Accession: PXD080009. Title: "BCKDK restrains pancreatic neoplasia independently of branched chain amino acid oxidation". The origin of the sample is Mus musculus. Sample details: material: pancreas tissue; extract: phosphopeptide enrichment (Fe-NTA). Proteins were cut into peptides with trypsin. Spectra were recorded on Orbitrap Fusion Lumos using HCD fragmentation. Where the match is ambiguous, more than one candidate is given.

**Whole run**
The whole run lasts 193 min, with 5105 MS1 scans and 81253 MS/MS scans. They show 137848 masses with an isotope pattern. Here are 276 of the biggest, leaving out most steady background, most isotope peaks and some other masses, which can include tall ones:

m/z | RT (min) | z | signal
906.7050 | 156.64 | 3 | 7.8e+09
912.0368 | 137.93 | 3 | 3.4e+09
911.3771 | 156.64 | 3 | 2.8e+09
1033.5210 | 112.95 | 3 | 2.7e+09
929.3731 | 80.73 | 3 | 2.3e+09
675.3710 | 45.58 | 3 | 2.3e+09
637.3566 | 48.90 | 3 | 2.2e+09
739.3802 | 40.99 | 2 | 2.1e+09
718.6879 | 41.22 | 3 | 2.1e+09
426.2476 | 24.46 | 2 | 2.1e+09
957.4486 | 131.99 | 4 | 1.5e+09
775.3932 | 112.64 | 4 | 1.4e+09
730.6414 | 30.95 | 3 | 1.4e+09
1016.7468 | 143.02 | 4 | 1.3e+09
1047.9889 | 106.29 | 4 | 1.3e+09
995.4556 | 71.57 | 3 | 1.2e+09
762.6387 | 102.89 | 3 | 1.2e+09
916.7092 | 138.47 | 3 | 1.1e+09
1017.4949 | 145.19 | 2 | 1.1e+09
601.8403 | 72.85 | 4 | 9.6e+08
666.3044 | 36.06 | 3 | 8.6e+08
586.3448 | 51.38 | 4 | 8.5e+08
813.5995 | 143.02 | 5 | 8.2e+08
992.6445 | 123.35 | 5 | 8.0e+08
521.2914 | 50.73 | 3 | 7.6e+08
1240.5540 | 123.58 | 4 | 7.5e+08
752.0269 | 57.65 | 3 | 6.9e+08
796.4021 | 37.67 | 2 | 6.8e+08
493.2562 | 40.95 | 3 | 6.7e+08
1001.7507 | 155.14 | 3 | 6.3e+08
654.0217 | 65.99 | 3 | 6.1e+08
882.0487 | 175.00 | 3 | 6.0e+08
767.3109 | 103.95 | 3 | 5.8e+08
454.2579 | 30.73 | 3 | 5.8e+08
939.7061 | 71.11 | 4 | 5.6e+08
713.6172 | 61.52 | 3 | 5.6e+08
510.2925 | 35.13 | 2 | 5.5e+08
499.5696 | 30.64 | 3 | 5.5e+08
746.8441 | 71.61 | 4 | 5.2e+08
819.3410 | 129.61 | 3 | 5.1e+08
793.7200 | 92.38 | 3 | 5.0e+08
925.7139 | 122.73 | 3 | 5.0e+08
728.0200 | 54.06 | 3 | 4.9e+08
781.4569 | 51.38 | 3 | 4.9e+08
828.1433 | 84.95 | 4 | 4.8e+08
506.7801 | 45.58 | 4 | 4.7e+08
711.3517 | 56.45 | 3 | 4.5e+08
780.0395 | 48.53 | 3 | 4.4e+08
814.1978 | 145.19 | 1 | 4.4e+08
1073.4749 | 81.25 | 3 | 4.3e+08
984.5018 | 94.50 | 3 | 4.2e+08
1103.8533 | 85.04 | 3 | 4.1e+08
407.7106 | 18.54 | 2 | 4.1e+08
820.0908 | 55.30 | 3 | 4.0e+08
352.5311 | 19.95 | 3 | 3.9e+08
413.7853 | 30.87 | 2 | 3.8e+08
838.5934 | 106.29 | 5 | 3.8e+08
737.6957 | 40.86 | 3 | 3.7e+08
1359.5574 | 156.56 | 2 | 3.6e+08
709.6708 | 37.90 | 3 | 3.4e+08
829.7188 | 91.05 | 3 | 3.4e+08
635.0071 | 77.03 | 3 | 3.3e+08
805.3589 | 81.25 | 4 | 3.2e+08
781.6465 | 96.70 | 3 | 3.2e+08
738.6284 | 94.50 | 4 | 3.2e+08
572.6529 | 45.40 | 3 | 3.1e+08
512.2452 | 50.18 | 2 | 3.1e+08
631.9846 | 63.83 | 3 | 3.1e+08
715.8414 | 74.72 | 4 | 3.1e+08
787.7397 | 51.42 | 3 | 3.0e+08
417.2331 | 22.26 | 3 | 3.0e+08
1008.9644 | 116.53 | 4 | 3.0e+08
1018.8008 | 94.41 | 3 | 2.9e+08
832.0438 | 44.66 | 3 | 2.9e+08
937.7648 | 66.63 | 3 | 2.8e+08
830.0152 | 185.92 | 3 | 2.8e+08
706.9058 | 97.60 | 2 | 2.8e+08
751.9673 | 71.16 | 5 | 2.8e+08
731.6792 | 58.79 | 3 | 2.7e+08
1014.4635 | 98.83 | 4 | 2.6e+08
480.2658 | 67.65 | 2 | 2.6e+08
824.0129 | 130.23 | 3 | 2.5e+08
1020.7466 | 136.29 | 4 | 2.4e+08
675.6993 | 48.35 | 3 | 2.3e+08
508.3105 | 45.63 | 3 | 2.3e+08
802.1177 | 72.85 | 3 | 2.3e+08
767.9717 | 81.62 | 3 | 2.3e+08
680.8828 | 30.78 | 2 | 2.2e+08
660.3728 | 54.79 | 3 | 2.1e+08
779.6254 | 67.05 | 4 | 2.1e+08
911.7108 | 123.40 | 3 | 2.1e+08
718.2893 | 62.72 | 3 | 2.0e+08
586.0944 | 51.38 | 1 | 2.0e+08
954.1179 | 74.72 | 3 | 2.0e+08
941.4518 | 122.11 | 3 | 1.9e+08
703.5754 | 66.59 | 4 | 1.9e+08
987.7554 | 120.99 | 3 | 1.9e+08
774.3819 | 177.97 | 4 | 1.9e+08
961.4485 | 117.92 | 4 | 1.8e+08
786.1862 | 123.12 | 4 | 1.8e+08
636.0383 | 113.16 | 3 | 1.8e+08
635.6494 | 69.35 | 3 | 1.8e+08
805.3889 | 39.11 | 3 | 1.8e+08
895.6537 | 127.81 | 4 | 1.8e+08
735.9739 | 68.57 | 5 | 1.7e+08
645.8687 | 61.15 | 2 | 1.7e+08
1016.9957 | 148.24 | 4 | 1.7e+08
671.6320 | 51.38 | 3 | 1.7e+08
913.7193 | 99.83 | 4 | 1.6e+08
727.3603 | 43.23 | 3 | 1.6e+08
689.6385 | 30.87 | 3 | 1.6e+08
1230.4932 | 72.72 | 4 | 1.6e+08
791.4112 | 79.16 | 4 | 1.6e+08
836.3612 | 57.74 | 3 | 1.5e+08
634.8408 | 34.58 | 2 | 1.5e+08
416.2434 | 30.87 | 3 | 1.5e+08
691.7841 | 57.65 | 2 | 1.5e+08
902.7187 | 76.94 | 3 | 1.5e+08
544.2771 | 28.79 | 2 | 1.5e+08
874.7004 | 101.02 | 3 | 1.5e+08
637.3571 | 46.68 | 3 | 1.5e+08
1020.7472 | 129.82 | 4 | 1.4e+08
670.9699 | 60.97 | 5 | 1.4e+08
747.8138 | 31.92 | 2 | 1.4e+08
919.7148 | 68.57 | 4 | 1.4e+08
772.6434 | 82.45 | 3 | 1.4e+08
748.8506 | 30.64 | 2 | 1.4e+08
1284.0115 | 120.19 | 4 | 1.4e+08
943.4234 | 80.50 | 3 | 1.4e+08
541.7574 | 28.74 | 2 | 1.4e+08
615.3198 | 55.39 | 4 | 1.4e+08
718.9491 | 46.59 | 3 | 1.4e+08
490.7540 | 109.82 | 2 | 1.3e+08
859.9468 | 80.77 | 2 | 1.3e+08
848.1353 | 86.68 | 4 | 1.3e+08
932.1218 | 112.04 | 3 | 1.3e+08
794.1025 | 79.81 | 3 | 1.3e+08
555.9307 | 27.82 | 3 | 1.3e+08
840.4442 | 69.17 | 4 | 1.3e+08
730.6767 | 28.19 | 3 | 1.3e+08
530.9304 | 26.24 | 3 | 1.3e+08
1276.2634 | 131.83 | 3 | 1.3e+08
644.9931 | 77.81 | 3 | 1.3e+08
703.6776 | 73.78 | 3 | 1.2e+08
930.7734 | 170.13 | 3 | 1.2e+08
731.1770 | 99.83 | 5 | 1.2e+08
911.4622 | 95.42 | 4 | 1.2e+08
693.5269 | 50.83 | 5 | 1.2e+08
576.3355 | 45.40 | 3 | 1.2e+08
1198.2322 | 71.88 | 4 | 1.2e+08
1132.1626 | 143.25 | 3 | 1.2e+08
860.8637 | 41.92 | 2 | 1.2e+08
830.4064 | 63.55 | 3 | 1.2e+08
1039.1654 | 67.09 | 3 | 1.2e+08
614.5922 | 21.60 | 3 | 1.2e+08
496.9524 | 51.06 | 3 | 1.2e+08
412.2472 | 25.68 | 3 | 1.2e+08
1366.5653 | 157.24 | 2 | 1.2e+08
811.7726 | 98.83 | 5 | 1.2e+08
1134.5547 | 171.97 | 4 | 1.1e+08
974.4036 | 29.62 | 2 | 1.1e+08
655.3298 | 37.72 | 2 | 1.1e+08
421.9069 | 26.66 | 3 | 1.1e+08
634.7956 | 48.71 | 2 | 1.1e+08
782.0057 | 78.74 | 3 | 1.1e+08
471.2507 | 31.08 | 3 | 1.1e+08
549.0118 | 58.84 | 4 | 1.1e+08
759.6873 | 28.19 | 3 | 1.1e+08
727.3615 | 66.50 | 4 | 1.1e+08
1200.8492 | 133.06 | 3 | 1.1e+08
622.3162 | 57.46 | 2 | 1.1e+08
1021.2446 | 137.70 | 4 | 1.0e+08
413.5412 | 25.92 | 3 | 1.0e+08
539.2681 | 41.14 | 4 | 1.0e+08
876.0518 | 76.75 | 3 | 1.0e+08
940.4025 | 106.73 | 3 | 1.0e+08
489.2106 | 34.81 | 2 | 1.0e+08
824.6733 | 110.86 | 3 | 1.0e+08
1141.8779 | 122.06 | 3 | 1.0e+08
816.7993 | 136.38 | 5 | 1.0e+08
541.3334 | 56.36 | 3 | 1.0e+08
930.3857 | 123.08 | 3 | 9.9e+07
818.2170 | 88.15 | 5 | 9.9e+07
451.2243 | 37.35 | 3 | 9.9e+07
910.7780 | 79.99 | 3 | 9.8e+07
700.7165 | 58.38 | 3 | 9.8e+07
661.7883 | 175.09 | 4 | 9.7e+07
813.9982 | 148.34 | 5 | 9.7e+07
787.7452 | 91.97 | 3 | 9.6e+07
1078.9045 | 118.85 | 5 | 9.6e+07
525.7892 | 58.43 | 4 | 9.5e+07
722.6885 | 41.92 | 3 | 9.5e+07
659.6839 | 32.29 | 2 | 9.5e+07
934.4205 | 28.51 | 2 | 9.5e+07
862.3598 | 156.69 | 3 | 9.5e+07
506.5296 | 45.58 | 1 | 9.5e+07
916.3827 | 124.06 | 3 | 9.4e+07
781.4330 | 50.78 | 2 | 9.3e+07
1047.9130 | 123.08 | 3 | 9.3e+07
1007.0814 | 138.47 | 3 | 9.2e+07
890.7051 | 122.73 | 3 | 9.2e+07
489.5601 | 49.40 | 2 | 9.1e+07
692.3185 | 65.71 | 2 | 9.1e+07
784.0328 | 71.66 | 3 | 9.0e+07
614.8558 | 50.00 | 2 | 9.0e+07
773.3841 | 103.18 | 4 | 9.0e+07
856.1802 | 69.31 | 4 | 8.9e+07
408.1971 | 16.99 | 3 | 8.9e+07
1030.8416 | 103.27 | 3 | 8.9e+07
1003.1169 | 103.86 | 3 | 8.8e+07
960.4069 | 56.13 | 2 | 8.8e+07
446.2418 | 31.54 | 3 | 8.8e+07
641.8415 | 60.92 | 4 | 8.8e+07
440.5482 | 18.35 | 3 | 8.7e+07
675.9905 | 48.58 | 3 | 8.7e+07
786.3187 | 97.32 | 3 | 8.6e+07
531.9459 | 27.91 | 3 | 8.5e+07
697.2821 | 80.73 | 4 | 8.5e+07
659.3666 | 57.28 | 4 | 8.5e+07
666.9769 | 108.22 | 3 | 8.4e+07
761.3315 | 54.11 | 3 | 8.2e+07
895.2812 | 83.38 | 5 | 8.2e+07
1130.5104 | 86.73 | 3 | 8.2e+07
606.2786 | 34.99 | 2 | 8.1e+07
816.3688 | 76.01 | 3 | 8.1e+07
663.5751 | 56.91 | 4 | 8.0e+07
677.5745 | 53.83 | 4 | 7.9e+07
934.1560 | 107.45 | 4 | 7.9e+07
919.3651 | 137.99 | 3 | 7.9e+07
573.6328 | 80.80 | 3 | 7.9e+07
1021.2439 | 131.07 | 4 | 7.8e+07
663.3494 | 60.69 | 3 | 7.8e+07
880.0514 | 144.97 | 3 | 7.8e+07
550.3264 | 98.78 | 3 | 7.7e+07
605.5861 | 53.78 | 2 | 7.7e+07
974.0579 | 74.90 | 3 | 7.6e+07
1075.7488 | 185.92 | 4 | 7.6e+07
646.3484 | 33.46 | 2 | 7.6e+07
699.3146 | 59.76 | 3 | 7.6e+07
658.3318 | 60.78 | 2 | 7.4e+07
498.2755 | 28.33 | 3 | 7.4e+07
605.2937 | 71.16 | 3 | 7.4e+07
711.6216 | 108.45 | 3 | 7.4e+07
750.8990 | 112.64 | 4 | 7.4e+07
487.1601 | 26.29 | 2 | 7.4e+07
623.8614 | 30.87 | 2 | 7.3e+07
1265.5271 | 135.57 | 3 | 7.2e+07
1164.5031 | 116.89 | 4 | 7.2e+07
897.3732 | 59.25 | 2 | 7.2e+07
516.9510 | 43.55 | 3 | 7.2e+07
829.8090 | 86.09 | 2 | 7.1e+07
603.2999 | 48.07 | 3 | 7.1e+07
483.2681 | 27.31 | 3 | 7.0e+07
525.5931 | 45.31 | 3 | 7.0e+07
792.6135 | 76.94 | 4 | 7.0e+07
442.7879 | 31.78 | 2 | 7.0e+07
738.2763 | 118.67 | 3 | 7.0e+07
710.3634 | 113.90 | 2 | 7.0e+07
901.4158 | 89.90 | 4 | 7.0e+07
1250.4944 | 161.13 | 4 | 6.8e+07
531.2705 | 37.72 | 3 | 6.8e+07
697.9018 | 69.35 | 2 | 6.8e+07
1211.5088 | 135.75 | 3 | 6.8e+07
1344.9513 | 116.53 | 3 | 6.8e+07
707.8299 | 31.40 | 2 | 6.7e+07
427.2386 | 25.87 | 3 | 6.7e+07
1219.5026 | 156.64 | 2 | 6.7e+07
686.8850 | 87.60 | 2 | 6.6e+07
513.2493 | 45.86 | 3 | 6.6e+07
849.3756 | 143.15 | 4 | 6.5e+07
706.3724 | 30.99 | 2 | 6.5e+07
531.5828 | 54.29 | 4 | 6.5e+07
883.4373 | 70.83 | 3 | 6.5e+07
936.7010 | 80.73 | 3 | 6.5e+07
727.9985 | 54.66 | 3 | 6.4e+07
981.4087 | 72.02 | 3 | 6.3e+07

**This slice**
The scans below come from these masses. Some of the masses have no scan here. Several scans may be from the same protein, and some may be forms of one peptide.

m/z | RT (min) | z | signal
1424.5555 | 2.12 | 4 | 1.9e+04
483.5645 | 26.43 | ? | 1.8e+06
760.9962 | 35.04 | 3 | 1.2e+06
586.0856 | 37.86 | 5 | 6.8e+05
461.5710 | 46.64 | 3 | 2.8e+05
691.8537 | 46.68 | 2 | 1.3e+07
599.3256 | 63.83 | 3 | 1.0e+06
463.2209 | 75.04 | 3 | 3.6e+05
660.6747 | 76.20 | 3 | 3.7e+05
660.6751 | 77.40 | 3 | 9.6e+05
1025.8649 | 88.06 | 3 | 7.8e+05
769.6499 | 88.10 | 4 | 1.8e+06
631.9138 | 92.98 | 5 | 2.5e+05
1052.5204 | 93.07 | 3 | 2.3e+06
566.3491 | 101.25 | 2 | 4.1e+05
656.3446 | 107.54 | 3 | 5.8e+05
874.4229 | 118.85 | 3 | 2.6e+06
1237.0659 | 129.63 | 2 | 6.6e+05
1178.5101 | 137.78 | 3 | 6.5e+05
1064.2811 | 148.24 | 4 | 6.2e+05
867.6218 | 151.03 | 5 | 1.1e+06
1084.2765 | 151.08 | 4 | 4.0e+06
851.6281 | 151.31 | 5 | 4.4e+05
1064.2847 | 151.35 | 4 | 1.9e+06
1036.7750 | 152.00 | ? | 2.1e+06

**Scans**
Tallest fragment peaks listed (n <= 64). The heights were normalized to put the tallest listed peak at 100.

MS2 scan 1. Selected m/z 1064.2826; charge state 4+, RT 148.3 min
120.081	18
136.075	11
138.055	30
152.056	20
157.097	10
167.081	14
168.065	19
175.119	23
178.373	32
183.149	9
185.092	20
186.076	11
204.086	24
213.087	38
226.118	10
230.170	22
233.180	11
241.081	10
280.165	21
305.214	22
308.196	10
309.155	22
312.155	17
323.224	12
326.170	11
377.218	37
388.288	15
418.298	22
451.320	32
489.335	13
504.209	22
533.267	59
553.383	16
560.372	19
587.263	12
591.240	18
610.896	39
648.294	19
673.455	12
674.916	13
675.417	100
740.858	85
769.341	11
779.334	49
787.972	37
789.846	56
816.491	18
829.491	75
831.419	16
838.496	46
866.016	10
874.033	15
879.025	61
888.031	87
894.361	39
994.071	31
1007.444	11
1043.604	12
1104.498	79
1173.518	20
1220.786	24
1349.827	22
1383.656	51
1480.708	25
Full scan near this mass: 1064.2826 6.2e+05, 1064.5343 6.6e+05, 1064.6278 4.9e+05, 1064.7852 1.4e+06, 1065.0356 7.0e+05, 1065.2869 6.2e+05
Match: (+304.21)-LAALK(+304.21)DEPQTVPDVPSFGDSPPLS(+79.97)PIDMDTQER [99%]
Source protein: Transcription factor JunD (Jund, P15066)
Interpreted peaks: 120.081 imm(F), 157.097 int. PS-CO, 167.081 int. PS-H2O, 175.119 y1, 185.092 int. PS, 213.087 int. PD, 226.118 int. PQ, 305.214 tag ion, 308.196 int. PPL, 312.155 int. VPD, 326.170 int. PID, 418.298 b1, 489.335 b2, 504.209 int. PSFGD, 533.267 y4, 553.383 b5++, 560.372 b3, 587.263 y10-H3PO4++, 591.240 int. PSFGDS, 610.896 b6++, 648.294 y5, 673.455 b4, 675.417 b7++, 740.858 y13-H3PO4++, 779.334 y6, 787.972 b9++, 789.846 y13++, 829.491 b10-H2O++, 838.496 b10++, 879.025 b11-H2O++, 888.031 b11++, 894.361 y7, 994.071 b13++, 1007.444 y8, 1043.604 b14++, 1104.498 y9, 1173.518 y10-H3PO4, 1220.786 b6, 1349.827 b7, 1383.656 y12-H3PO4, 1480.708 y13-H3PO4

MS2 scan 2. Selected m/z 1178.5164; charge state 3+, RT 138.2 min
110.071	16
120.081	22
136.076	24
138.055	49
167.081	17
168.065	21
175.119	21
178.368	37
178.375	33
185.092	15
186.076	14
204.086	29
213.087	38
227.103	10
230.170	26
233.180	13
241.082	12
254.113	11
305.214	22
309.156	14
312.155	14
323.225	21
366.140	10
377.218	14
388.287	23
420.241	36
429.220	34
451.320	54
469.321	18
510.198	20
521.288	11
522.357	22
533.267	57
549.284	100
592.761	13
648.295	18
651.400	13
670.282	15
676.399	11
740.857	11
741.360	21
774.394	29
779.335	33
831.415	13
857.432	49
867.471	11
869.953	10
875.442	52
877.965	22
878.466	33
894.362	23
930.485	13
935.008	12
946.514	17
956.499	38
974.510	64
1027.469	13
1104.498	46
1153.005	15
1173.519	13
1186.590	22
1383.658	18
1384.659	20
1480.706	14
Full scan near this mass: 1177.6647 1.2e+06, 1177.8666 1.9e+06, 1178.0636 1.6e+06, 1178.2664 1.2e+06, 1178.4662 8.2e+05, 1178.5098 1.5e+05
Against scan 1, the neutral mass is about 720.57 Da lighter. Shared peaks include that scan's y1, y4, y5, y6, y7 and y9.
Match: (+304.21)-DEPQTVPDVPSFGDS(+79.97)PPLS(+79.97)PIDMDTQER [80%]; (+304.21)-DEPQTVPDVPS(+79.97)FGDSPPLS(+79.97)PIDMDTQER [15%]
Too few site-determining ions to place the modification firmly.
Source protein: Transcription factor JunD (Jund, P15066)
Interpreted peaks, assuming the first: 120.081 imm(F), 167.081 int. PS-H2O, 175.119 y1, 185.092 int. PS, 213.087 int. PD, 227.103 int. EP, 305.214 tag ion, 312.155 int. VPD, 420.241 b1, 521.288 a2, 533.267 y4, 549.284 b2, 648.295 y5, 740.857 y13-H3PO4++, 774.394 b4, 779.335 y6, 857.432 b5-H2O, 875.442 b5, 894.362 y7, 946.514 a6, 956.499 b6-H2O, 974.510 b6, 1104.498 y9, 1173.519 y10-H3PO4, 1186.590 b8, 1383.658 y12-H3PO4, 1384.659 y12-H3PO4 isotope, 1480.706 y13-H3PO4

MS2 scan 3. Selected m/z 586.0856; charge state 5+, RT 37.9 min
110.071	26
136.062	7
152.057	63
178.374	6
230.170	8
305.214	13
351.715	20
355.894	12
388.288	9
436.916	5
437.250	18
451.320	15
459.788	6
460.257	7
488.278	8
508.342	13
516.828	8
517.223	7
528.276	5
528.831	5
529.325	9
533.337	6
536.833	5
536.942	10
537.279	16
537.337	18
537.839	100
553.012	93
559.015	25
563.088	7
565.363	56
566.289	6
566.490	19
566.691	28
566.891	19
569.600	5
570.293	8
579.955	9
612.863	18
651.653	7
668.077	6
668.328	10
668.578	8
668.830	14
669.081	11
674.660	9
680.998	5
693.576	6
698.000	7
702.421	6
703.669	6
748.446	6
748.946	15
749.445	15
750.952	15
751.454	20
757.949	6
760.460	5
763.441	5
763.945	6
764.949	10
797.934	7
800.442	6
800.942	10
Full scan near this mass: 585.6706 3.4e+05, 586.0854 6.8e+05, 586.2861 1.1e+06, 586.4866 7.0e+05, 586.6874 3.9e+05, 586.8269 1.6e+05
Match: (+304.21)-GRK(+304.21)DEDS(+79.97)DDESQSSHGGK(+304.21) [50%]; (+304.21)-GRK(+304.21)DEDSDDESQS(+79.97)SHGGK(+304.21) [15%]; (+304.21)-GRK(+304.21)DEDSDDESQSS(+79.97)HGGK(+304.21) [15%]; (+304.21)-GRK(+304.21)DEDSDDES(+79.97)QSSHGGK(+304.21) [15%]
Too few site-determining ions to place the modification firmly.
Source protein: E3 UFM1-protein ligase 1 (Ufl1, Q8CCJ3)
Interpreted peaks, assuming the first: 110.071 imm(H), 305.214 tag ion, 351.715 y4++, 355.894 b4+++, 437.250 b6+++, 451.320 y1, 508.342 y2, 533.337 b4++, 565.363 y3, 566.490 parent-H3PO4^5, 566.691 parent-H3PO4^5 isotope, 566.891 parent-H3PO4^5 2nd isotope, 569.600 b9+++, 668.328 y10++, 668.830 y10++ isotope, 702.421 y4

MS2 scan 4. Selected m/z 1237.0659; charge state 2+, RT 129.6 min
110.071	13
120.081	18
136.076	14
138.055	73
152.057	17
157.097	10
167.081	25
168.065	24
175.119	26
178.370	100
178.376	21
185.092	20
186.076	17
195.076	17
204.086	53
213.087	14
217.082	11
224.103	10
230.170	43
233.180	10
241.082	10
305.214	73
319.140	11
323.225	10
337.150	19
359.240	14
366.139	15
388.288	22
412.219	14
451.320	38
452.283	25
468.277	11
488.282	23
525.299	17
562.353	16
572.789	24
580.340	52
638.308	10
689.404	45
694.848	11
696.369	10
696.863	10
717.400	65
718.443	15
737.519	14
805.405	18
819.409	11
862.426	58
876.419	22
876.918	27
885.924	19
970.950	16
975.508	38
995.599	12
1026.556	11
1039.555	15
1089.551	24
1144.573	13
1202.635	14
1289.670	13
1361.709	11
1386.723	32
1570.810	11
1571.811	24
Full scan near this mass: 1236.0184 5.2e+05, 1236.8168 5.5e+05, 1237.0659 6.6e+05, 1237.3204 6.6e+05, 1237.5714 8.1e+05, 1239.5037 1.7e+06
Match: (+304.21)-PSFGDSPPLSPIDMDT(+79.97)QER [30%]; (+304.21)-PSFGDSPPLS(+79.97)PIDMDTQER [15%]; something unlisted [55%]
Too few site-determining ions to place the modification firmly.
Source protein: Transcription factor JunD (Jund, P15066), if the peptide is right
Interpreted peaks, assuming the first: 120.081 imm(F), 175.119 y1, 305.214 tag ion, 1089.551 b8, 1202.635 b9, 1289.670 b10, 1386.723 b11

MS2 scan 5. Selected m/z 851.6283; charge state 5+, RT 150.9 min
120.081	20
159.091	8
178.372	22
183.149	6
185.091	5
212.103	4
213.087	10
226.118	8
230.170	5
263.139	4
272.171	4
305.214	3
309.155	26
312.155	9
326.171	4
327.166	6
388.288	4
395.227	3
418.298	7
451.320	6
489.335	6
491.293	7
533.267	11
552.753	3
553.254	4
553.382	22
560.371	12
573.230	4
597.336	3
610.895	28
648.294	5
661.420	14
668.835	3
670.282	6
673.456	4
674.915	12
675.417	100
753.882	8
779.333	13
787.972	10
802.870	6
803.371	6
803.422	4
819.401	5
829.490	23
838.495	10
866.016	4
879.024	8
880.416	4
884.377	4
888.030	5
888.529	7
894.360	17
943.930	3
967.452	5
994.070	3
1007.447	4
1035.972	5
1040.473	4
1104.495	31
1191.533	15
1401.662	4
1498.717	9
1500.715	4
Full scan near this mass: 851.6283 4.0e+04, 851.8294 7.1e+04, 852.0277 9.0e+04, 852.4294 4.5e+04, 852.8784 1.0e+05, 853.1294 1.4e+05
The same neutral mass as scan 1, at another charge, but 3 min later. A modification may sit on another residue here, which would move the fragments between the two sites. The peaks in common include scan 1's b11++, b13++, y4, y5, y6, y7, y8 and y9.
Match: (+304.21)-LAALK(+304.21)DEPQTVPDVPSFGDS(+79.97)PPLSPIDMDTQER [90%]; (+304.21)-LAALK(+304.21)DEPQTVPDVPS(+79.97)FGDSPPLSPIDMDTQER [10%]
Too few site-determining ions to place the modification firmly.
Source protein: Transcription factor JunD (Jund, P15066)
Interpreted peaks, assuming the first: 120.081 imm(F), 185.091 int. PS, 213.087 int. PD, 226.118 int. PQ, 305.214 tag ion, 309.155 int. PQT-H2O, 312.155 int. VPD, 326.171 int. PID, 327.166 int. PQT, 395.227 int. PPLS, 418.298 b1, 489.335 b2, 533.267 y4, 552.753 y9++, 553.254 y9++ isotope, 553.382 b5++, 560.371 b3, 610.895 b6++, 648.294 y5, 661.420 int. LK(+304.21)D, 673.456 b4, 675.417 b7++, 779.333 y6, 787.972 b9++, 829.490 b10-H2O++, 838.495 b10++, 879.024 b11-H2O++, 888.030 b11++, 888.529 b11++ isotope, 894.360 y7, 943.930 y17-H3PO4++, 994.070 b13++, 1007.447 y8, 1035.972 y19-H3PO4++, 1104.495 y9, 1191.533 y10, 1401.662 y12, 1498.717 y13

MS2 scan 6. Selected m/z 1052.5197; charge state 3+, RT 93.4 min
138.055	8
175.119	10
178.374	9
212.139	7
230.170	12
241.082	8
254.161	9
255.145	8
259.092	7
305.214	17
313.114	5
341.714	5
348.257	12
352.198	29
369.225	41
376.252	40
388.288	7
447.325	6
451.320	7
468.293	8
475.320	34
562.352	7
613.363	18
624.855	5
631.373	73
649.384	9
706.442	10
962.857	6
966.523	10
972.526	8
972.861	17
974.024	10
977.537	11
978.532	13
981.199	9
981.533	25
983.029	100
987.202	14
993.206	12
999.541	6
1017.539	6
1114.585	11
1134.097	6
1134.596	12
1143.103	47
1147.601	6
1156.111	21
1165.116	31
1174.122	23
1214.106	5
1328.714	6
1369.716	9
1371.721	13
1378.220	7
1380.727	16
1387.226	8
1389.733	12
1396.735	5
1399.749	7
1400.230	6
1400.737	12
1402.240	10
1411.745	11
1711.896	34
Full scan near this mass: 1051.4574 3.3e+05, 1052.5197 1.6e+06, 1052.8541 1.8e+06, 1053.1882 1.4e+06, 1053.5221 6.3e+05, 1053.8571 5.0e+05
Match: (+304.21)-AVSS(+79.97)PPTS(+79.97)PRPGSAATISSSASNIVPPR [85%]; something unlisted [15%]
Source protein: Signal recognition particle subunit SRP72 (Srp72, F8VQC1)
Interpreted peaks: 175.119 y1, 254.161 y2-H2O, 255.145 y2-NH3, 305.214 tag ion, 348.257 a1, 352.198 y3-NH3, 369.225 y3, 376.252 b1, 447.325 a2, 468.293 y4, 475.320 b2, 562.352 b3, 631.373 b4-H3PO4, 974.024 y20-H2O++, 983.029 y20++, 1017.539 y21-H3PO4++, 1114.585 y11, 1165.116 y24-H3PO4++, 1214.106 y24++, 1328.714 y13, 1399.749 y14, 1711.896 y18

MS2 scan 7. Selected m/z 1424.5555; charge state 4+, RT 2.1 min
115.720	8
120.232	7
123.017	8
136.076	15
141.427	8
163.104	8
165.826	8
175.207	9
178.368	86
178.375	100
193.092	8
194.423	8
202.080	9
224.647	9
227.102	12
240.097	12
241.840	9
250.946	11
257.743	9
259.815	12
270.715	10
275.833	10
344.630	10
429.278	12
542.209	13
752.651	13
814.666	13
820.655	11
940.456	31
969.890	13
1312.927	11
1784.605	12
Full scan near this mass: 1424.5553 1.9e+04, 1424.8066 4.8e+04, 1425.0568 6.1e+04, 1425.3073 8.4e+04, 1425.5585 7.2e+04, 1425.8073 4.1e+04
Match: no confident match

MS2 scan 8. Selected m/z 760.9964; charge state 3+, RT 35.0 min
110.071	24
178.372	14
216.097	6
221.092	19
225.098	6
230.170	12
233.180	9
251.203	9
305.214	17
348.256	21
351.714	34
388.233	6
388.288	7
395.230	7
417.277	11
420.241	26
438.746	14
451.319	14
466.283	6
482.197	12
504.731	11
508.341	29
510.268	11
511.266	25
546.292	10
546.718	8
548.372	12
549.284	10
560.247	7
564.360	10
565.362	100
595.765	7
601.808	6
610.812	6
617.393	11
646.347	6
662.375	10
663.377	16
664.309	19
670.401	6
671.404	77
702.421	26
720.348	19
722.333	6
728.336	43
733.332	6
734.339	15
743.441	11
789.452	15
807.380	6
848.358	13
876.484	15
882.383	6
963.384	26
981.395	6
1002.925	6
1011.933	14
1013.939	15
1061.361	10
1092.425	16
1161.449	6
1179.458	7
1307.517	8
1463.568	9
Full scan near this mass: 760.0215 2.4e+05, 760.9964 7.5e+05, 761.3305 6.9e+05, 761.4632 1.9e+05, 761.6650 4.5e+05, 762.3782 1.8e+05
Match: (+304.21)-DEDS(+79.97)DDESQSSHGGK(+304.21) [99%]
Source protein: E3 UFM1-protein ligase 1 (Ufl1, Q8CCJ3)
Interpreted peaks: 110.071 imm(H), 216.097 int. SQ, 225.098 int. SH, 305.214 tag ion, 351.714 y4++, 395.230 y5++, 420.241 b1, 438.746 y6++, 451.319 y1, 508.341 y2, 546.292 y8++, 549.284 b2, 565.362 y3, 601.808 y9-H2O++, 610.812 y9++, 664.309 b3, 702.421 y4, 728.336 parent-H3PO4+++, 733.332 b4-H3PO4, 789.452 y5, 848.358 b5-H3PO4, 876.484 y6, 882.383 y14-H3PO4++, 963.384 b6-H3PO4, 1061.361 b6, 1092.425 b7-H3PO4, 1179.458 b8-H3PO4, 1307.517 b9-H3PO4

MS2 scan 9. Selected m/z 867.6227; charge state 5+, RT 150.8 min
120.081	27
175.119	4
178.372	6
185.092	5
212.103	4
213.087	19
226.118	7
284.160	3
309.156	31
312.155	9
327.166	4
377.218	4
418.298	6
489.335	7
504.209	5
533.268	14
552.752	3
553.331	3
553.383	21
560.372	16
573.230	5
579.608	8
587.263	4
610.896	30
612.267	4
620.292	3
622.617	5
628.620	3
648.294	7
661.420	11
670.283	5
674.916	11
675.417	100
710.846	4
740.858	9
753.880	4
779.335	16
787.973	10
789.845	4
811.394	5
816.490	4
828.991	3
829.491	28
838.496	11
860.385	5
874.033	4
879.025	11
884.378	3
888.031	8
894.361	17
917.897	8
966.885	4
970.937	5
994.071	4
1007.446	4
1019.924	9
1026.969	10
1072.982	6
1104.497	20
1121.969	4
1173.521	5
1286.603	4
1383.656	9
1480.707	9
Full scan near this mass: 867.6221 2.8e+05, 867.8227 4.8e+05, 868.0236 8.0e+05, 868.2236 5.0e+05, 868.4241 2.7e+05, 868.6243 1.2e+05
Against scan 5, this peptide measures about 79.97 Da heavier. Recurring here: scan 5's b13++, y4, y5, y6, y7, y8, y9 and y9++.
Match: (+304.21)-LAALK(+304.21)DEPQTVPDVPSFGDS(+79.97)PPLS(+79.97)PIDMDTQER [90%]; (+304.21)-LAALK(+304.21)DEPQTVPDVPS(+79.97)FGDSPPLS(+79.97)PIDMDTQER [10%]
Too few site-determining ions to place the modification firmly.
Source protein: Transcription factor JunD (Jund, P15066)
Interpreted peaks, assuming the first: 120.081 imm(F), 175.119 y1, 185.092 int. PS, 213.087 int. PD, 226.118 int. PQ, 284.160 int. VPS, 309.156 int. PQT-H2O, 312.155 int. VPD, 327.166 int. PQT, 418.298 b1, 489.335 b2, 504.209 int. PSFGD, 533.268 y4, 552.752 y9++, 553.383 b5++, 560.372 b3, 587.263 y10-H3PO4++, 610.896 b6++, 648.294 y5, 661.420 int. LK(+304.21)D, 675.417 b7++, 740.858 y13-H3PO4++, 779.335 y6, 787.973 b9++, 789.845 y13++, 829.491 b10-H2O++, 838.496 b10++, 879.025 b11-H2O++, 888.031 b11++, 894.361 y7, 994.071 b13++, 1007.446 y8, 1104.497 y9, 1173.521 y10-H3PO4, 1286.603 y11-H3PO4, 1383.656 y12-H3PO4, 1480.707 y13-H3PO4

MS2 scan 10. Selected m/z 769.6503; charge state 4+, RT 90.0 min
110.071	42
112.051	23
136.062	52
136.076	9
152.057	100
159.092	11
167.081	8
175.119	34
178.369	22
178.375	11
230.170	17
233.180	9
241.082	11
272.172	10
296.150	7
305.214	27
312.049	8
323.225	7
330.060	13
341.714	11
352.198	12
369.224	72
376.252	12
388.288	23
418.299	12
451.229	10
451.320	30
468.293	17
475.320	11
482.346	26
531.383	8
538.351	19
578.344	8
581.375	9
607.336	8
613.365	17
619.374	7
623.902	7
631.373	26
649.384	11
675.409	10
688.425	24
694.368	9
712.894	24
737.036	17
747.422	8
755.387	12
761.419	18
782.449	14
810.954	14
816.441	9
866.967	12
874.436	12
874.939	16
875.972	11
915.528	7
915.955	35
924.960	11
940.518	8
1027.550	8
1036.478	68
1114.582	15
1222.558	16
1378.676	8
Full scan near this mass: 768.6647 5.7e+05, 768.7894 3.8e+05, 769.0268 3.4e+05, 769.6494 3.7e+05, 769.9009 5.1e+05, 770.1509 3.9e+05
Compared with scan 6, this peptide measures about 79.97 Da lighter. Shared peaks include scan 6's b1, b2, y1, y3, y4 and y11.
Match: (+304.21)-AVSSPPTS(+79.97)PRPGSAATISSSASNIVPPR [50%]; (+304.21)-AVSS(+79.97)PPTSPRPGSAATISSSASNIVPPR [15%]; (+304.21)-AVSSPPT(+79.97)SPRPGSAATISSSASNIVPPR [10%]; (+304.21)-AVSSPPTSPRPGS(+79.97)AATISSSASNIVPPR [10%]
Too few site-determining ions to place the modification firmly.
Source protein: Signal recognition particle subunit SRP72 (Srp72, F8VQC1)
Interpreted peaks, assuming the first: 175.119 y1, 272.172 y2, 305.214 tag ion, 352.198 y3-NH3, 369.224 y3, 376.252 b1, 468.293 y4, 475.320 b2, 581.375 y5, 631.373 b4-H2O, 649.384 b4, 782.449 y7, 874.436 b15++, 874.939 b15++ isotope, 875.972 b16-H3PO4++, 915.955 b16-H2O++, 924.960 b16++, 940.518 y9, 1027.550 y10, 1114.582 y11

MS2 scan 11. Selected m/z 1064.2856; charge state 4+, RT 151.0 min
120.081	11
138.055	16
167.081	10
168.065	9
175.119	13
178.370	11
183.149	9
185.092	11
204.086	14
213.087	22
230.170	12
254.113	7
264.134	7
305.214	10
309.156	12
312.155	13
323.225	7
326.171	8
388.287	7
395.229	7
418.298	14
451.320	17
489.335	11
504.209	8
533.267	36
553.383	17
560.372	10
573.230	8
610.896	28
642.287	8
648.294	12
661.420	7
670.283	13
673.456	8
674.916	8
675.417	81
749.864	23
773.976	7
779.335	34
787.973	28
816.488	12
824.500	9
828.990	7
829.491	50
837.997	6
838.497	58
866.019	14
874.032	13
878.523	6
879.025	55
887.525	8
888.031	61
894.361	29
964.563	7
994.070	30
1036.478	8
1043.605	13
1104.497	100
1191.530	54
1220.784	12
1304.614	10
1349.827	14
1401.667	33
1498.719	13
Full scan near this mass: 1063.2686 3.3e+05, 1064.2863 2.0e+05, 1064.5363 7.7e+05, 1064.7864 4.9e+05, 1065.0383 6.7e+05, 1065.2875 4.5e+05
Same neutral mass as scan 5, at another charge and at about the same time. The peaks in common include that scan's y4, y5, y6, y7, y9, y10, y12 and y13.
Match: (+304.21)-LAALK(+304.21)DEPQTVPDVPSFGDS(+79.97)PPLSPIDMDTQER [85%]; (+304.21)-LAALK(+304.21)DEPQTVPDVPS(+79.97)FGDSPPLSPIDMDTQER [15%]
Too few site-determining ions to place the modification firmly.
Source protein: Transcription factor JunD (Jund, P15066)
Interpreted peaks, assuming the first: 120.081 imm(F), 167.081 int. PS-H2O, 175.119 y1, 185.092 int. PS, 213.087 int. PD, 305.214 tag ion, 312.155 int. VPD, 326.171 int. PID, 395.229 int. PPLS, 418.298 b1, 489.335 b2, 504.209 int. PSFGD, 533.267 y4, 553.383 b5++, 560.372 b3, 610.896 b6++, 648.294 y5, 661.420 int. LK(+304.21)D, 673.456 b4, 675.417 b7++, 749.864 y13++, 779.335 y6, 787.973 b9++, 829.491 b10-H2O++, 838.497 b10++, 879.025 b11-H2O++, 888.031 b11++, 894.361 y7, 994.070 b13++, 1043.605 b14++, 1104.497 y9, 1191.530 y10, 1220.784 b6, 1304.614 y11, 1349.827 b7, 1401.667 y12, 1498.719 y13

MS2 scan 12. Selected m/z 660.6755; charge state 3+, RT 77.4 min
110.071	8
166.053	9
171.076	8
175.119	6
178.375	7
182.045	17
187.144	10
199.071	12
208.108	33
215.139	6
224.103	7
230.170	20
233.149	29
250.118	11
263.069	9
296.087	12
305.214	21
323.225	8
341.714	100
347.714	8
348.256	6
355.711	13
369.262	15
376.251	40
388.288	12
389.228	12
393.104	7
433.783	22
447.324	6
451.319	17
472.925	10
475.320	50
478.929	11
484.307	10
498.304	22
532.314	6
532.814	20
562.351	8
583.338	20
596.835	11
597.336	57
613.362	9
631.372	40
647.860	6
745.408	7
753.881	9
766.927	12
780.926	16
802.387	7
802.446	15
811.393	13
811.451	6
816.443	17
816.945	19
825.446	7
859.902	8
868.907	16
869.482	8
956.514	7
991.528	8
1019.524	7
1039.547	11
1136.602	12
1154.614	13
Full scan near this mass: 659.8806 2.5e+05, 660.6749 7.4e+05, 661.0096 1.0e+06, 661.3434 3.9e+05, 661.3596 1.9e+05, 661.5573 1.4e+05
Against scan 6, the neutral mass is about 1175.53 Da lighter. The peaks in common include scan 6's b1, b2 and b3.
Match: (+304.21)-AVSS(+79.97)PPTSPRPGSAATI [98%]
Source protein: Signal recognition particle subunit SRP72 (Srp72, F8VQC1)
Interpreted peaks: 215.139 y2-H2O, 233.149 y2, 305.214 tag ion, 348.256 a1, 376.251 b1, 447.324 a2, 475.320 b2, 562.351 b3, 631.372 b4-H3PO4, 825.446 b15-H3PO4++, 869.482 y9, 956.514 y10, 1039.547 y11-H2O, 1136.602 y12-H2O, 1154.614 y12

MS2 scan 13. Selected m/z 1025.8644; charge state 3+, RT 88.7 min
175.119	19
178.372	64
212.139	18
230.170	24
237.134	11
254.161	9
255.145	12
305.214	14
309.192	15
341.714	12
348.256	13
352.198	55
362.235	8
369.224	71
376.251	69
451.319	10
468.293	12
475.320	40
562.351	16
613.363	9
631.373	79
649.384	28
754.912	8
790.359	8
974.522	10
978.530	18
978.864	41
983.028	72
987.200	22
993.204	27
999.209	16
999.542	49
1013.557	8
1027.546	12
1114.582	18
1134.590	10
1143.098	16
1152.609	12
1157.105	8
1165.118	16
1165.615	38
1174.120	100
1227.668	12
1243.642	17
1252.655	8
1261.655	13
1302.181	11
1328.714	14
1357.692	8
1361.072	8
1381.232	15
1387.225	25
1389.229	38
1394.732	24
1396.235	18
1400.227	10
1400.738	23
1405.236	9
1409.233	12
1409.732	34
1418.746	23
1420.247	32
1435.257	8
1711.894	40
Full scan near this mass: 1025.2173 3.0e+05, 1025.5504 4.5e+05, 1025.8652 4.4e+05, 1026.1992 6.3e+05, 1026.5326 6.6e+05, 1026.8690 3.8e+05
Relative to scan 6, this peptide measures about 79.97 Da lighter. Shared peaks include scan 6's b3, y1, y3, y4, y11, y13, y18 and y20++.
Match: (+304.21)-AVSSPPTS(+79.97)PRPGSAATISSSASNIVPPR [70%]; (+304.21)-AVSS(+79.97)PPTSPRPGSAATISSSASNIVPPR [15%]; something unlisted [15%]
Too few site-determining ions to place the modification firmly.
Source protein: Signal recognition particle subunit SRP72 (Srp72, F8VQC1)
Interpreted peaks, assuming the first: 175.119 y1, 254.161 y2-H2O, 255.145 y2-NH3, 305.214 tag ion, 348.256 a1, 352.198 y3-NH3, 369.224 y3, 376.251 b1, 468.293 y4, 475.320 b2, 562.351 b3, 631.373 b4-H2O, 649.384 b4, 974.522 y20-NH3++, 983.028 y20++, 993.204 parent-H3PO4+++, 1013.557 b8-H3PO4, 1027.546 y10, 1114.582 y11, 1165.118 y24-H3PO4++, 1165.615 y24-H3PO4++ isotope, 1227.668 y12, 1328.714 y13, 1711.894 y18

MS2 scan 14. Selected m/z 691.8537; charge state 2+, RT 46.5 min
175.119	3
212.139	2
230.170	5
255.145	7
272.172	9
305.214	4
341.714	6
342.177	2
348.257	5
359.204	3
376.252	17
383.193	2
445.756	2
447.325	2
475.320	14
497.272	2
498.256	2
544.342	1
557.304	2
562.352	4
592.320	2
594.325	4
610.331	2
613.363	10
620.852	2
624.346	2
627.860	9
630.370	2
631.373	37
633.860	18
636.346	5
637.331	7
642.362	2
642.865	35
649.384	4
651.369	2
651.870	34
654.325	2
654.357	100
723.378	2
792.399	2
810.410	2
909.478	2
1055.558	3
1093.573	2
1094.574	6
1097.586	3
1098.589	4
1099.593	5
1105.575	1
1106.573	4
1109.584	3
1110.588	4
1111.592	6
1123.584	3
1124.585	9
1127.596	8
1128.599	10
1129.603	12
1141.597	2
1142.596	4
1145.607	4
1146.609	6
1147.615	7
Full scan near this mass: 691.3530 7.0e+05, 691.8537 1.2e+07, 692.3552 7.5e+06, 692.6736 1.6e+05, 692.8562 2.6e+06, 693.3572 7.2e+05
Relative to scan 12, this peptide measures about 597.31 Da lighter. Shared peaks include that scan's b1, b2 and b3. Shifted by that mass: scan 12's y9 to 272.172 (y2 here), y10 to 359.204 (y3 here), y12 to 557.304 (y5 here).
Match: (+304.21)-AVSS(+79.97)PPTSPR [99%]
Source protein: Signal recognition particle subunit SRP72 (Srp72, F8VQC1)
Interpreted peaks: 175.119 y1, 255.145 y2-NH3, 272.172 y2, 305.214 tag ion, 342.177 y3-NH3, 348.257 a1, 359.204 y3, 376.252 b1, 383.193 int. PPTS, 447.325 a2, 475.320 b2, 544.342 b3-H2O, 557.304 y5, 562.352 b3, 631.373 b4-H3PO4, 636.346 y6-H2O, 637.331 y6-NH3, 642.865 parent-H3PO4++, 654.357 y6, 723.378 y7-H3PO4, 810.410 y8-H3PO4, 909.478 y9-H3PO4

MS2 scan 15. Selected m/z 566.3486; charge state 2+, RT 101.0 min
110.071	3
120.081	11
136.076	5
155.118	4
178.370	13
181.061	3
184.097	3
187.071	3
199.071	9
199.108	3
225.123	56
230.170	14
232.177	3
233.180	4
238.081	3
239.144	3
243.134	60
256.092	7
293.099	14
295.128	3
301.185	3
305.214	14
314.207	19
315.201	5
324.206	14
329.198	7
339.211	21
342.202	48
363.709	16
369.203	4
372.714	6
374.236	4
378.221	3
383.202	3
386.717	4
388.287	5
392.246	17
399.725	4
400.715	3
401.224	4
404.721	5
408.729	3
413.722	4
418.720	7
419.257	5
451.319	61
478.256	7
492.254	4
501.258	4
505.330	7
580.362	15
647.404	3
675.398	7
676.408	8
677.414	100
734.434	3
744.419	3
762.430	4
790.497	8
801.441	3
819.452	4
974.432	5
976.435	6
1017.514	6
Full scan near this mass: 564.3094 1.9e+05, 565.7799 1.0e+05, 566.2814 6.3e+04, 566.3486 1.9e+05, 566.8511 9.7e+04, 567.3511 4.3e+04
Match: (+42.01)-SLVIPEK(+304.21) [99%]
Source protein: Small ribosomal subunit protein uS13 (Rps18, P62270)
Interpreted peaks: 225.123 b2-H2O, 243.134 b2, 305.214 tag ion, 314.207 a3, 342.202 b3, 451.319 y1, 580.362 y2, 677.414 y3, 790.497 y4

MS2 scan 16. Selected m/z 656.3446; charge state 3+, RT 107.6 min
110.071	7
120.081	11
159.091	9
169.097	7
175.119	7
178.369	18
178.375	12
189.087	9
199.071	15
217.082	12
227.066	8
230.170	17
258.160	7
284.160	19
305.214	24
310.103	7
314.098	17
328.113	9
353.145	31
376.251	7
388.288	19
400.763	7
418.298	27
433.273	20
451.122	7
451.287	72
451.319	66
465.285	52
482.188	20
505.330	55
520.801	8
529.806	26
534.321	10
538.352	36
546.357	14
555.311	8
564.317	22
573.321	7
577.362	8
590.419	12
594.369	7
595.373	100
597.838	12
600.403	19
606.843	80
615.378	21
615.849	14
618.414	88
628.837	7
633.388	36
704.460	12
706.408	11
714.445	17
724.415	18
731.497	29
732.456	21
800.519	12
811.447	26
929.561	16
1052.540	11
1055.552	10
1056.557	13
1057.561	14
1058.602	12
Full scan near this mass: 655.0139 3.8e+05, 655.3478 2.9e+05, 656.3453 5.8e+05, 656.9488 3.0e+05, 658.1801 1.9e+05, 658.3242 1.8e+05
Match: (+304.21)-LSIIS(+79.97)EESEGSK(+304.21) [99%]
Source protein: Interleukin-10 receptor subunit beta (Il10rb, Q61190)
Interpreted peaks: 305.214 tag ion, 418.298 b1, 451.319 y1, 505.330 b2, 538.352 y2, 577.362 y3-H2O, 590.419 a3, 595.373 y3, 600.403 b3-H2O, 618.414 b3, 706.408 y4-H2O, 724.415 y4, 731.497 b4, 800.519 b5-H3PO4, 811.447 y5, 929.561 b6-H3PO4, 1058.602 b7-H3PO4

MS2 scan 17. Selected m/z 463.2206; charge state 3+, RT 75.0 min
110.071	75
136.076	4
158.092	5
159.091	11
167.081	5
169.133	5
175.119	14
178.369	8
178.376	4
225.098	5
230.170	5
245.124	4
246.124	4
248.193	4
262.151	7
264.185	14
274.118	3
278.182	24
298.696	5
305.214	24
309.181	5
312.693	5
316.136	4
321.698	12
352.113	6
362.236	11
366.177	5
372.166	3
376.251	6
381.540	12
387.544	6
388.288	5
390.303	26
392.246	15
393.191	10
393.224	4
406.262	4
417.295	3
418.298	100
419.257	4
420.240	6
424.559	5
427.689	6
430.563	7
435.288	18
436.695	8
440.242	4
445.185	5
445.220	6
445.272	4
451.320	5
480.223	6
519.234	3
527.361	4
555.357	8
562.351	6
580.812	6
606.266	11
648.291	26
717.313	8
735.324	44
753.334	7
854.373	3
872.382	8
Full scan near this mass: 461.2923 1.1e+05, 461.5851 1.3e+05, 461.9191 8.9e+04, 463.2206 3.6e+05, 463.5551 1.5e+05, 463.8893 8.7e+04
Match: (+304.21)-LHSWS(+79.97)MSR [60%]; (+304.21)-LHS(+79.97)WSMSR [35%]
Too few site-determining ions to place the modification firmly.
Source protein: Vasoactive intestinal polypeptide receptor 2 (Vipr2, P41588)
Interpreted peaks, assuming the first: 110.071 imm(H), 158.092 y1-NH3, 159.091 imm(W), 175.119 y1, 225.098 int. HS, 245.124 y2-NH3, 246.124 int. SW-CO, 262.151 y2, 274.118 int. SW, 278.182 b2++, 305.214 tag ion, 312.693 b3-H2O++, 321.698 b3++, 390.303 a1, 393.191 y3, 418.298 b1, 430.563 parent-H3PO4+++, 436.695 y7-H3PO4++, 527.361 a2, 555.357 b2, 648.291 y5-H3PO4, 735.324 y6-H3PO4, 872.382 y7-H3PO4

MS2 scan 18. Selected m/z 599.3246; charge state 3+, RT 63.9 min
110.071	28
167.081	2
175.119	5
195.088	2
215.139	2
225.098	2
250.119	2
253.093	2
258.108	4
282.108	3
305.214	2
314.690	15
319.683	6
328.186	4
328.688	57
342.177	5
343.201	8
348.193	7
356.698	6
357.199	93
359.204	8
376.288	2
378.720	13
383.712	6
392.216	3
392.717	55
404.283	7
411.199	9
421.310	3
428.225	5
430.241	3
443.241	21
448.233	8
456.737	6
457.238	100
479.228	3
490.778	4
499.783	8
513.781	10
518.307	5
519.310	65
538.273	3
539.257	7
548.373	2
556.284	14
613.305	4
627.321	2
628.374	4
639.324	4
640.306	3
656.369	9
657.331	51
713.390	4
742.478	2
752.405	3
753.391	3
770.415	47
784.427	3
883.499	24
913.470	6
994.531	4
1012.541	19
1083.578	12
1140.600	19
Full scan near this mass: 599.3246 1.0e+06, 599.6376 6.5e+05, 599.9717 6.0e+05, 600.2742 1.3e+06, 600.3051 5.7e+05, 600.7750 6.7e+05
Match: (+304.21)-VIQT(+79.97)VSAM(+15.99)DK(+304.21) [35%]; something unlisted [65%]
Source protein: Cadherin-8 (Cdh8, P97291), if the peptide is right
Interpreted peaks: 348.193 y3-H2O++, 357.199 y3++, 376.288 a1, 383.712 y4-H2O++, 392.717 y4++, 404.283 b1, 640.306 y8++, 713.390 y3, 784.427 y4, 994.531 b6-H2O, 1012.541 b6, 1083.578 b7

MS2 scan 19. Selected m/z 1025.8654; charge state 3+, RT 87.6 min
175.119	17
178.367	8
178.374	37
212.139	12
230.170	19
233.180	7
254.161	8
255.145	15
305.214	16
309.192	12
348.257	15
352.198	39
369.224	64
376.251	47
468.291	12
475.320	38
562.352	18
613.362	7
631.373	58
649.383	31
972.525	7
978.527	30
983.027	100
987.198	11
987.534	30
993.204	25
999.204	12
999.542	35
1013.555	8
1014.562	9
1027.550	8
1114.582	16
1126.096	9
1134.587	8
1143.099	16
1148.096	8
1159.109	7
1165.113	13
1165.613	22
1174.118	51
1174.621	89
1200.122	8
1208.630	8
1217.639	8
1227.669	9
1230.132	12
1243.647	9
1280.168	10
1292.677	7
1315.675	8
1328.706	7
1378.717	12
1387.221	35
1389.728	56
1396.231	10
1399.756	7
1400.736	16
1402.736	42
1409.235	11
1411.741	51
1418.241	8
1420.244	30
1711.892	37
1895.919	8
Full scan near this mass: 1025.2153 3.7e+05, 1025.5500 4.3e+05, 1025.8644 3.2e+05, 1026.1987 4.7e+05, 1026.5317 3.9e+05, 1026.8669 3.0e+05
Against scan 6, this peptide measures about 79.96 Da lighter. The peaks in common include that scan's y1, y3, y4, y11, y13, y14, y18 and y20++.
Match: (+304.21)-AVSSPPTS(+79.97)PRPGSAATISSSASNIVPPR [85%]; (+304.21)-AVSS(+79.97)PPTSPRPGSAATISSSASNIVPPR [10%]
Too few site-determining ions to place the modification firmly.
Source protein: Signal recognition particle subunit SRP72 (Srp72, F8VQC1)
Interpreted peaks, assuming the first: 175.119 y1, 254.161 y2-H2O, 255.145 y2-NH3, 305.214 tag ion, 348.257 a1, 352.198 y3-NH3, 369.224 y3, 376.251 b1, 468.291 y4, 475.320 b2, 562.352 b3, 631.373 b4-H2O, 649.383 b4, 983.027 y20++, 993.204 parent-H3PO4+++, 1013.555 b8-H3PO4, 1014.562 b8-H3PO4 isotope, 1027.550 y10, 1114.582 y11, 1165.113 y24-H3PO4++, 1165.613 y24-H3PO4++ isotope, 1208.630 y25-H3PO4++, 1227.669 y12, 1328.706 y13, 1399.756 y14, 1711.892 y18

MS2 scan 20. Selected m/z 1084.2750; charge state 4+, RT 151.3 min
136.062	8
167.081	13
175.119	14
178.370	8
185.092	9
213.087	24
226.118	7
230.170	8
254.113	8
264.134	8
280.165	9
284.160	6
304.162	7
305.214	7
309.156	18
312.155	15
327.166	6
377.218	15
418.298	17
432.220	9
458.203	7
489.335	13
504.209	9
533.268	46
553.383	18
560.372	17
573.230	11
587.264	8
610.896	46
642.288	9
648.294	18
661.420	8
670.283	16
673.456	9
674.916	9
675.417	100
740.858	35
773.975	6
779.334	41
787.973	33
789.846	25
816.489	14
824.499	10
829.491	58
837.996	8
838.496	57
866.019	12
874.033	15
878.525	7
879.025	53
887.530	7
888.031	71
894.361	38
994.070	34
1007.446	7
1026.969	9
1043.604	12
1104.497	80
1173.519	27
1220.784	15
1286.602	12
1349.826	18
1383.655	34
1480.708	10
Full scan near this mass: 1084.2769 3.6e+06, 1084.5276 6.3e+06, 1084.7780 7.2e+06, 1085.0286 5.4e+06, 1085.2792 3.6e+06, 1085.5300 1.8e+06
The same neutral mass as scan 9, at another charge and at about the same time. The peaks in common include that scan's y1, y4, y5, y6, y7, y8, y9 and y13++.
Match: (+304.21)-LAALK(+304.21)DEPQTVPDVPSFGDS(+79.97)PPLS(+79.97)PIDMDTQER [80%]; (+304.21)-LAALK(+304.21)DEPQTVPDVPS(+79.97)FGDSPPLS(+79.97)PIDMDTQER [15%]
Too few site-determining ions to place the modification firmly.
Source protein: Transcription factor JunD (Jund, P15066)
Interpreted peaks, assuming the first: 167.081 int. PS-H2O, 175.119 y1, 185.092 int. PS, 213.087 int. PD, 226.118 int. PQ, 284.160 int. VPS, 304.162 y2, 305.214 tag ion, 309.156 int. PQT-H2O, 312.155 int. VPD, 327.166 int. PQT, 418.298 b1, 432.220 y3, 489.335 b2, 504.209 int. PSFGD, 533.268 y4, 553.383 b5++, 560.372 b3, 587.264 y10-H3PO4++, 610.896 b6++, 648.294 y5, 661.420 int. LK(+304.21)D, 673.456 b4, 675.417 b7++, 740.858 y13-H3PO4++, 779.334 y6, 787.973 b9++, 789.846 y13++, 829.491 b10-H2O++, 838.496 b10++, 879.025 b11-H2O++, 888.031 b11++, 894.361 y7, 994.070 b13++, 1007.446 y8, 1043.604 b14++, 1104.497 y9, 1173.519 y10-H3PO4, 1220.784 b6, 1286.602 y11-H3PO4, 1349.826 b7, 1383.655 y12-H3PO4, 1480.708 y13-H3PO4

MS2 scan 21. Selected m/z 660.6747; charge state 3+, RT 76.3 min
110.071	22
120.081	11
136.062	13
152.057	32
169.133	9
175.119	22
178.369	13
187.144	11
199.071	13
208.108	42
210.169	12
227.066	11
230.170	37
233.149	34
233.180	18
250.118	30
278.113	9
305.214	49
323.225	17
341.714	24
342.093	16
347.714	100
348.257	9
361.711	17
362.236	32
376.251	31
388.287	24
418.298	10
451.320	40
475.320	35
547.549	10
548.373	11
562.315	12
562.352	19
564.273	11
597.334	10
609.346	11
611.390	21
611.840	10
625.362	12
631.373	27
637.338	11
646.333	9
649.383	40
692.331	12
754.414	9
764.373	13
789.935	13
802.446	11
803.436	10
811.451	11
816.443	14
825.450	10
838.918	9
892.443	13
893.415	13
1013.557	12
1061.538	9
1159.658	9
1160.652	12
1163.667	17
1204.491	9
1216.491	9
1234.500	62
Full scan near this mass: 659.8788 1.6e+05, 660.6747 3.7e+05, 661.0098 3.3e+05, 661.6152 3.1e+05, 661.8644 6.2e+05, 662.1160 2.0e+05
Same precursor as scan 12. A modification may sit on another residue here, which would move the fragments between the two sites. Recurring here: scan 12's b1, b2, b3 and y2.
Match: (+304.21)-AVSSPPTS(+79.97)PRPGSAATI [50%]; (+304.21)-AVSSPPT(+79.97)SPRPGSAATI [20%]; (+304.21)-AVSSPPTSPRPGS(+79.97)AATI [15%]
Too few site-determining ions to place the modification firmly.
Source protein: Signal recognition particle subunit SRP72 (Srp72, F8VQC1)
Interpreted peaks, assuming the first: 233.149 y2, 305.214 tag ion, 348.257 a1, 376.251 b1, 475.320 b2, 562.352 b3, 631.373 b4-H2O, 649.383 b4, 754.414 y8-H2O, 789.935 b14-H3PO4++, 825.450 b15-H3PO4++, 838.918 b14++, 1013.557 b8-H3PO4

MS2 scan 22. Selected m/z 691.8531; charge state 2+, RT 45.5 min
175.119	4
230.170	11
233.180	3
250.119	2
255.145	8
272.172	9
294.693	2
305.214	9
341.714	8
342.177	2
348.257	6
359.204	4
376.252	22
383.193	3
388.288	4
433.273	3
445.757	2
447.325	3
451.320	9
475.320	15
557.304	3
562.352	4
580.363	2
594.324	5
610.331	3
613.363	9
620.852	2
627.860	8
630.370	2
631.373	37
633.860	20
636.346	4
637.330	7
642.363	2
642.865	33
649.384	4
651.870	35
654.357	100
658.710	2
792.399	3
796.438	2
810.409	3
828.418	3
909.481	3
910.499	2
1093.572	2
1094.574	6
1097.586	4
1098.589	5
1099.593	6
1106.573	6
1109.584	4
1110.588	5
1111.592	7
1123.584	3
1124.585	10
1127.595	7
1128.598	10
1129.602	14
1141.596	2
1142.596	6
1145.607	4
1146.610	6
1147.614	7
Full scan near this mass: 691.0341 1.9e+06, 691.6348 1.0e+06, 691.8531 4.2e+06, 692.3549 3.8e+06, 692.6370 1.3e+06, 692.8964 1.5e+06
Same precursor as scan 14. The peaks in common include scan 14's b1, b2, b3, y1, y2, y3, y5 and y6.
Match: (+304.21)-AVSS(+79.97)PPTSPR [99%]
Source protein: Signal recognition particle subunit SRP72 (Srp72, F8VQC1)
Interpreted peaks: 175.119 y1, 255.145 y2-NH3, 272.172 y2, 305.214 tag ion, 342.177 y3-NH3, 348.257 a1, 359.204 y3, 376.252 b1, 383.193 int. PPTS, 447.325 a2, 475.320 b2, 557.304 y5, 562.352 b3, 631.373 b4-H3PO4, 636.346 y6-H2O, 637.330 y6-NH3, 642.865 parent-H3PO4++, 654.357 y6, 810.409 y8-H3PO4, 909.481 y9-H3PO4

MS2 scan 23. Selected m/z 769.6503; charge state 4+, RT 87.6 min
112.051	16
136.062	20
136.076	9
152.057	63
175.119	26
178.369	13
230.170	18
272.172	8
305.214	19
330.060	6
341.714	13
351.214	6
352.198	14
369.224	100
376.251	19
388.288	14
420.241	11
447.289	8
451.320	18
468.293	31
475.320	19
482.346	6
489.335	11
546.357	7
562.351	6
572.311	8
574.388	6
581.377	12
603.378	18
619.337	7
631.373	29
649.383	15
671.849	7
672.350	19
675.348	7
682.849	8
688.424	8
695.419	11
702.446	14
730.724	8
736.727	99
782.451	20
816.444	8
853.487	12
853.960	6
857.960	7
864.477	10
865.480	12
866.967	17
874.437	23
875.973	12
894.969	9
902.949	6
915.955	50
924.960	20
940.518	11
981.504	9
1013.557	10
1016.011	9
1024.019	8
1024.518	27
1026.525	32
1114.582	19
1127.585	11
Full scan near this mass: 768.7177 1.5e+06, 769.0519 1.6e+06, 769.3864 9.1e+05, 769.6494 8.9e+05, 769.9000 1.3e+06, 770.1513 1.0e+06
The same neutral mass as scan 19, at another charge and at about the same time. The peaks in common include that scan's b1, b2, b3, b4, y1, y3, y4 and y11.
Match: (+304.21)-AVSSPPTS(+79.97)PRPGSAATISSSASNIVPPR [65%]; (+304.21)-AVSSPPT(+79.97)SPRPGSAATISSSASNIVPPR [15%]; (+304.21)-AVSS(+79.97)PPTSPRPGSAATISSSASNIVPPR [10%]
Too few site-determining ions to place the modification firmly.
Source protein: Signal recognition particle subunit SRP72 (Srp72, F8VQC1)
Interpreted peaks, assuming the first: 175.119 y1, 272.172 y2, 305.214 tag ion, 351.214 y3-H2O, 352.198 y3-NH3, 369.224 y3, 376.251 b1, 468.293 y4, 475.320 b2, 562.351 b3, 581.377 y5, 631.373 b4-H2O, 649.383 b4, 682.849 b10++, 695.419 y6, 782.451 y7, 853.487 y8, 874.437 b15++, 875.973 b16-H3PO4++, 915.955 b16-H2O++, 924.960 b16++, 940.518 y9, 981.504 b17++, 1013.557 b8-H3PO4, 1016.011 b18-H2O++, 1114.582 y11

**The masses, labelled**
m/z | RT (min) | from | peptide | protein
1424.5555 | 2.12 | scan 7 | unassigned | -
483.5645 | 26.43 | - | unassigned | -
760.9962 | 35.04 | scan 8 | (+304.21)-DEDS(+79.97)DDESQSSHGGK(+304.21) | Ufl1
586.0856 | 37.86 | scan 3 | (+304.21)-GRK(+304.21)DEDS(+79.97)DDESQSSHGGK(+304.21) (site uncertain) | Ufl1
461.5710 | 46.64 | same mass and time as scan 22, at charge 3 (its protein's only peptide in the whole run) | (+304.21)-AVSS(+79.97)PPTSPR | Srp72 (rests on one peptide)
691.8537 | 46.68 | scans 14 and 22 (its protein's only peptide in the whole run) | (+304.21)-AVSS(+79.97)PPTSPR | Srp72 (rests on one peptide)
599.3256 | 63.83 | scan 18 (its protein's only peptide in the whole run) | (+304.21)-VIQT(+79.97)VSAM(+15.99)DK(+304.21) (only a guess) | Cdh8, if the peptide is right (rests on one peptide)
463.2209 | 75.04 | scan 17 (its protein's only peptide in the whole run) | (+304.21)-LHSWS(+79.97)MSR (site uncertain) | Vipr2 (rests on one peptide)
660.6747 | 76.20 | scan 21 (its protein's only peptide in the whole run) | (+304.21)-AVSSPPTS(+79.97)PRPGSAATI (site uncertain) | Srp72 (rests on one peptide)
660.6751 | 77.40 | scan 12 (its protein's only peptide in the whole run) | (+304.21)-AVSS(+79.97)PPTSPRPGSAATI | Srp72 (rests on one peptide)
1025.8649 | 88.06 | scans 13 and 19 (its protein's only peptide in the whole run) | (+304.21)-AVSSPPTS(+79.97)PRPGSAATISSSASNIVPPR (site uncertain) | Srp72 (rests on one peptide)
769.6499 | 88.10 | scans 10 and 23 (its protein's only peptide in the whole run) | (+304.21)-AVSSPPTS(+79.97)PRPGSAATISSSASNIVPPR (site uncertain) | Srp72 (rests on one peptide)
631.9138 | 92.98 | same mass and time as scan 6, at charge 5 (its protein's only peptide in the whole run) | (+304.21)-AVSS(+79.97)PPTS(+79.97)PRPGSAATISSSASNIVPPR | Srp72 (rests on one peptide)
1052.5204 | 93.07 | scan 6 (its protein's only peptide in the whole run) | (+304.21)-AVSS(+79.97)PPTS(+79.97)PRPGSAATISSSASNIVPPR | Srp72 (rests on one peptide)
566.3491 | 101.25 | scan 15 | (+42.01)-SLVIPEK(+304.21) | Rps18
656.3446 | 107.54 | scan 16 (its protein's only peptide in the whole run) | (+304.21)-LSIIS(+79.97)EESEGSK(+304.21) | Il10rb (rests on one peptide)
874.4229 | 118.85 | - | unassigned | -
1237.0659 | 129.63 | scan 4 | (+304.21)-PSFGDSPPLSPIDMDT(+79.97)QER (only a guess) | Jund, if the peptide is right
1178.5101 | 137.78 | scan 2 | (+304.21)-DEPQTVPDVPSFGDS(+79.97)PPLS(+79.97)PIDMDTQER (site uncertain) | Jund
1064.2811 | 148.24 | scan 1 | (+304.21)-LAALK(+304.21)DEPQTVPDVPSFGDSPPLS(+79.97)PIDMDTQER | Jund
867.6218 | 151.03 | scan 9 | (+304.21)-LAALK(+304.21)DEPQTVPDVPSFGDS(+79.97)PPLS(+79.97)PIDMDTQER (site uncertain) | Jund
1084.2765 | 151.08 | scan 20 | (+304.21)-LAALK(+304.21)DEPQTVPDVPSFGDS(+79.97)PPLS(+79.97)PIDMDTQER (site uncertain) | Jund
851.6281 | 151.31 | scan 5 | (+304.21)-LAALK(+304.21)DEPQTVPDVPSFGDS(+79.97)PPLSPIDMDTQER (site uncertain) | Jund
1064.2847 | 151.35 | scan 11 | (+304.21)-LAALK(+304.21)DEPQTVPDVPSFGDS(+79.97)PPLSPIDMDTQER (site uncertain) | Jund
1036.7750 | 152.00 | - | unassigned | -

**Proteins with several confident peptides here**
- Scans 1, 2, 5, 9, 11 and 20: 2 peptides of Transcription factor JunD (Jund, P15066). These scans cover residues 230-262 of its 341 residues. Scan 4 may belong here too.
- Scans 3 and 8: 2 peptides of E3 UFM1-protein ligase 1 (Ufl1, Q8CCJ3). These scans cover residues 452-469 of its 793 residues.
- Scans 6, 10, 12, 13, 14, 19, 21, 22 and 23: 3 peptides of Signal recognition particle subunit SRP72 (Srp72, F8VQC1). These scans cover residues 618-645 of its 671 residues.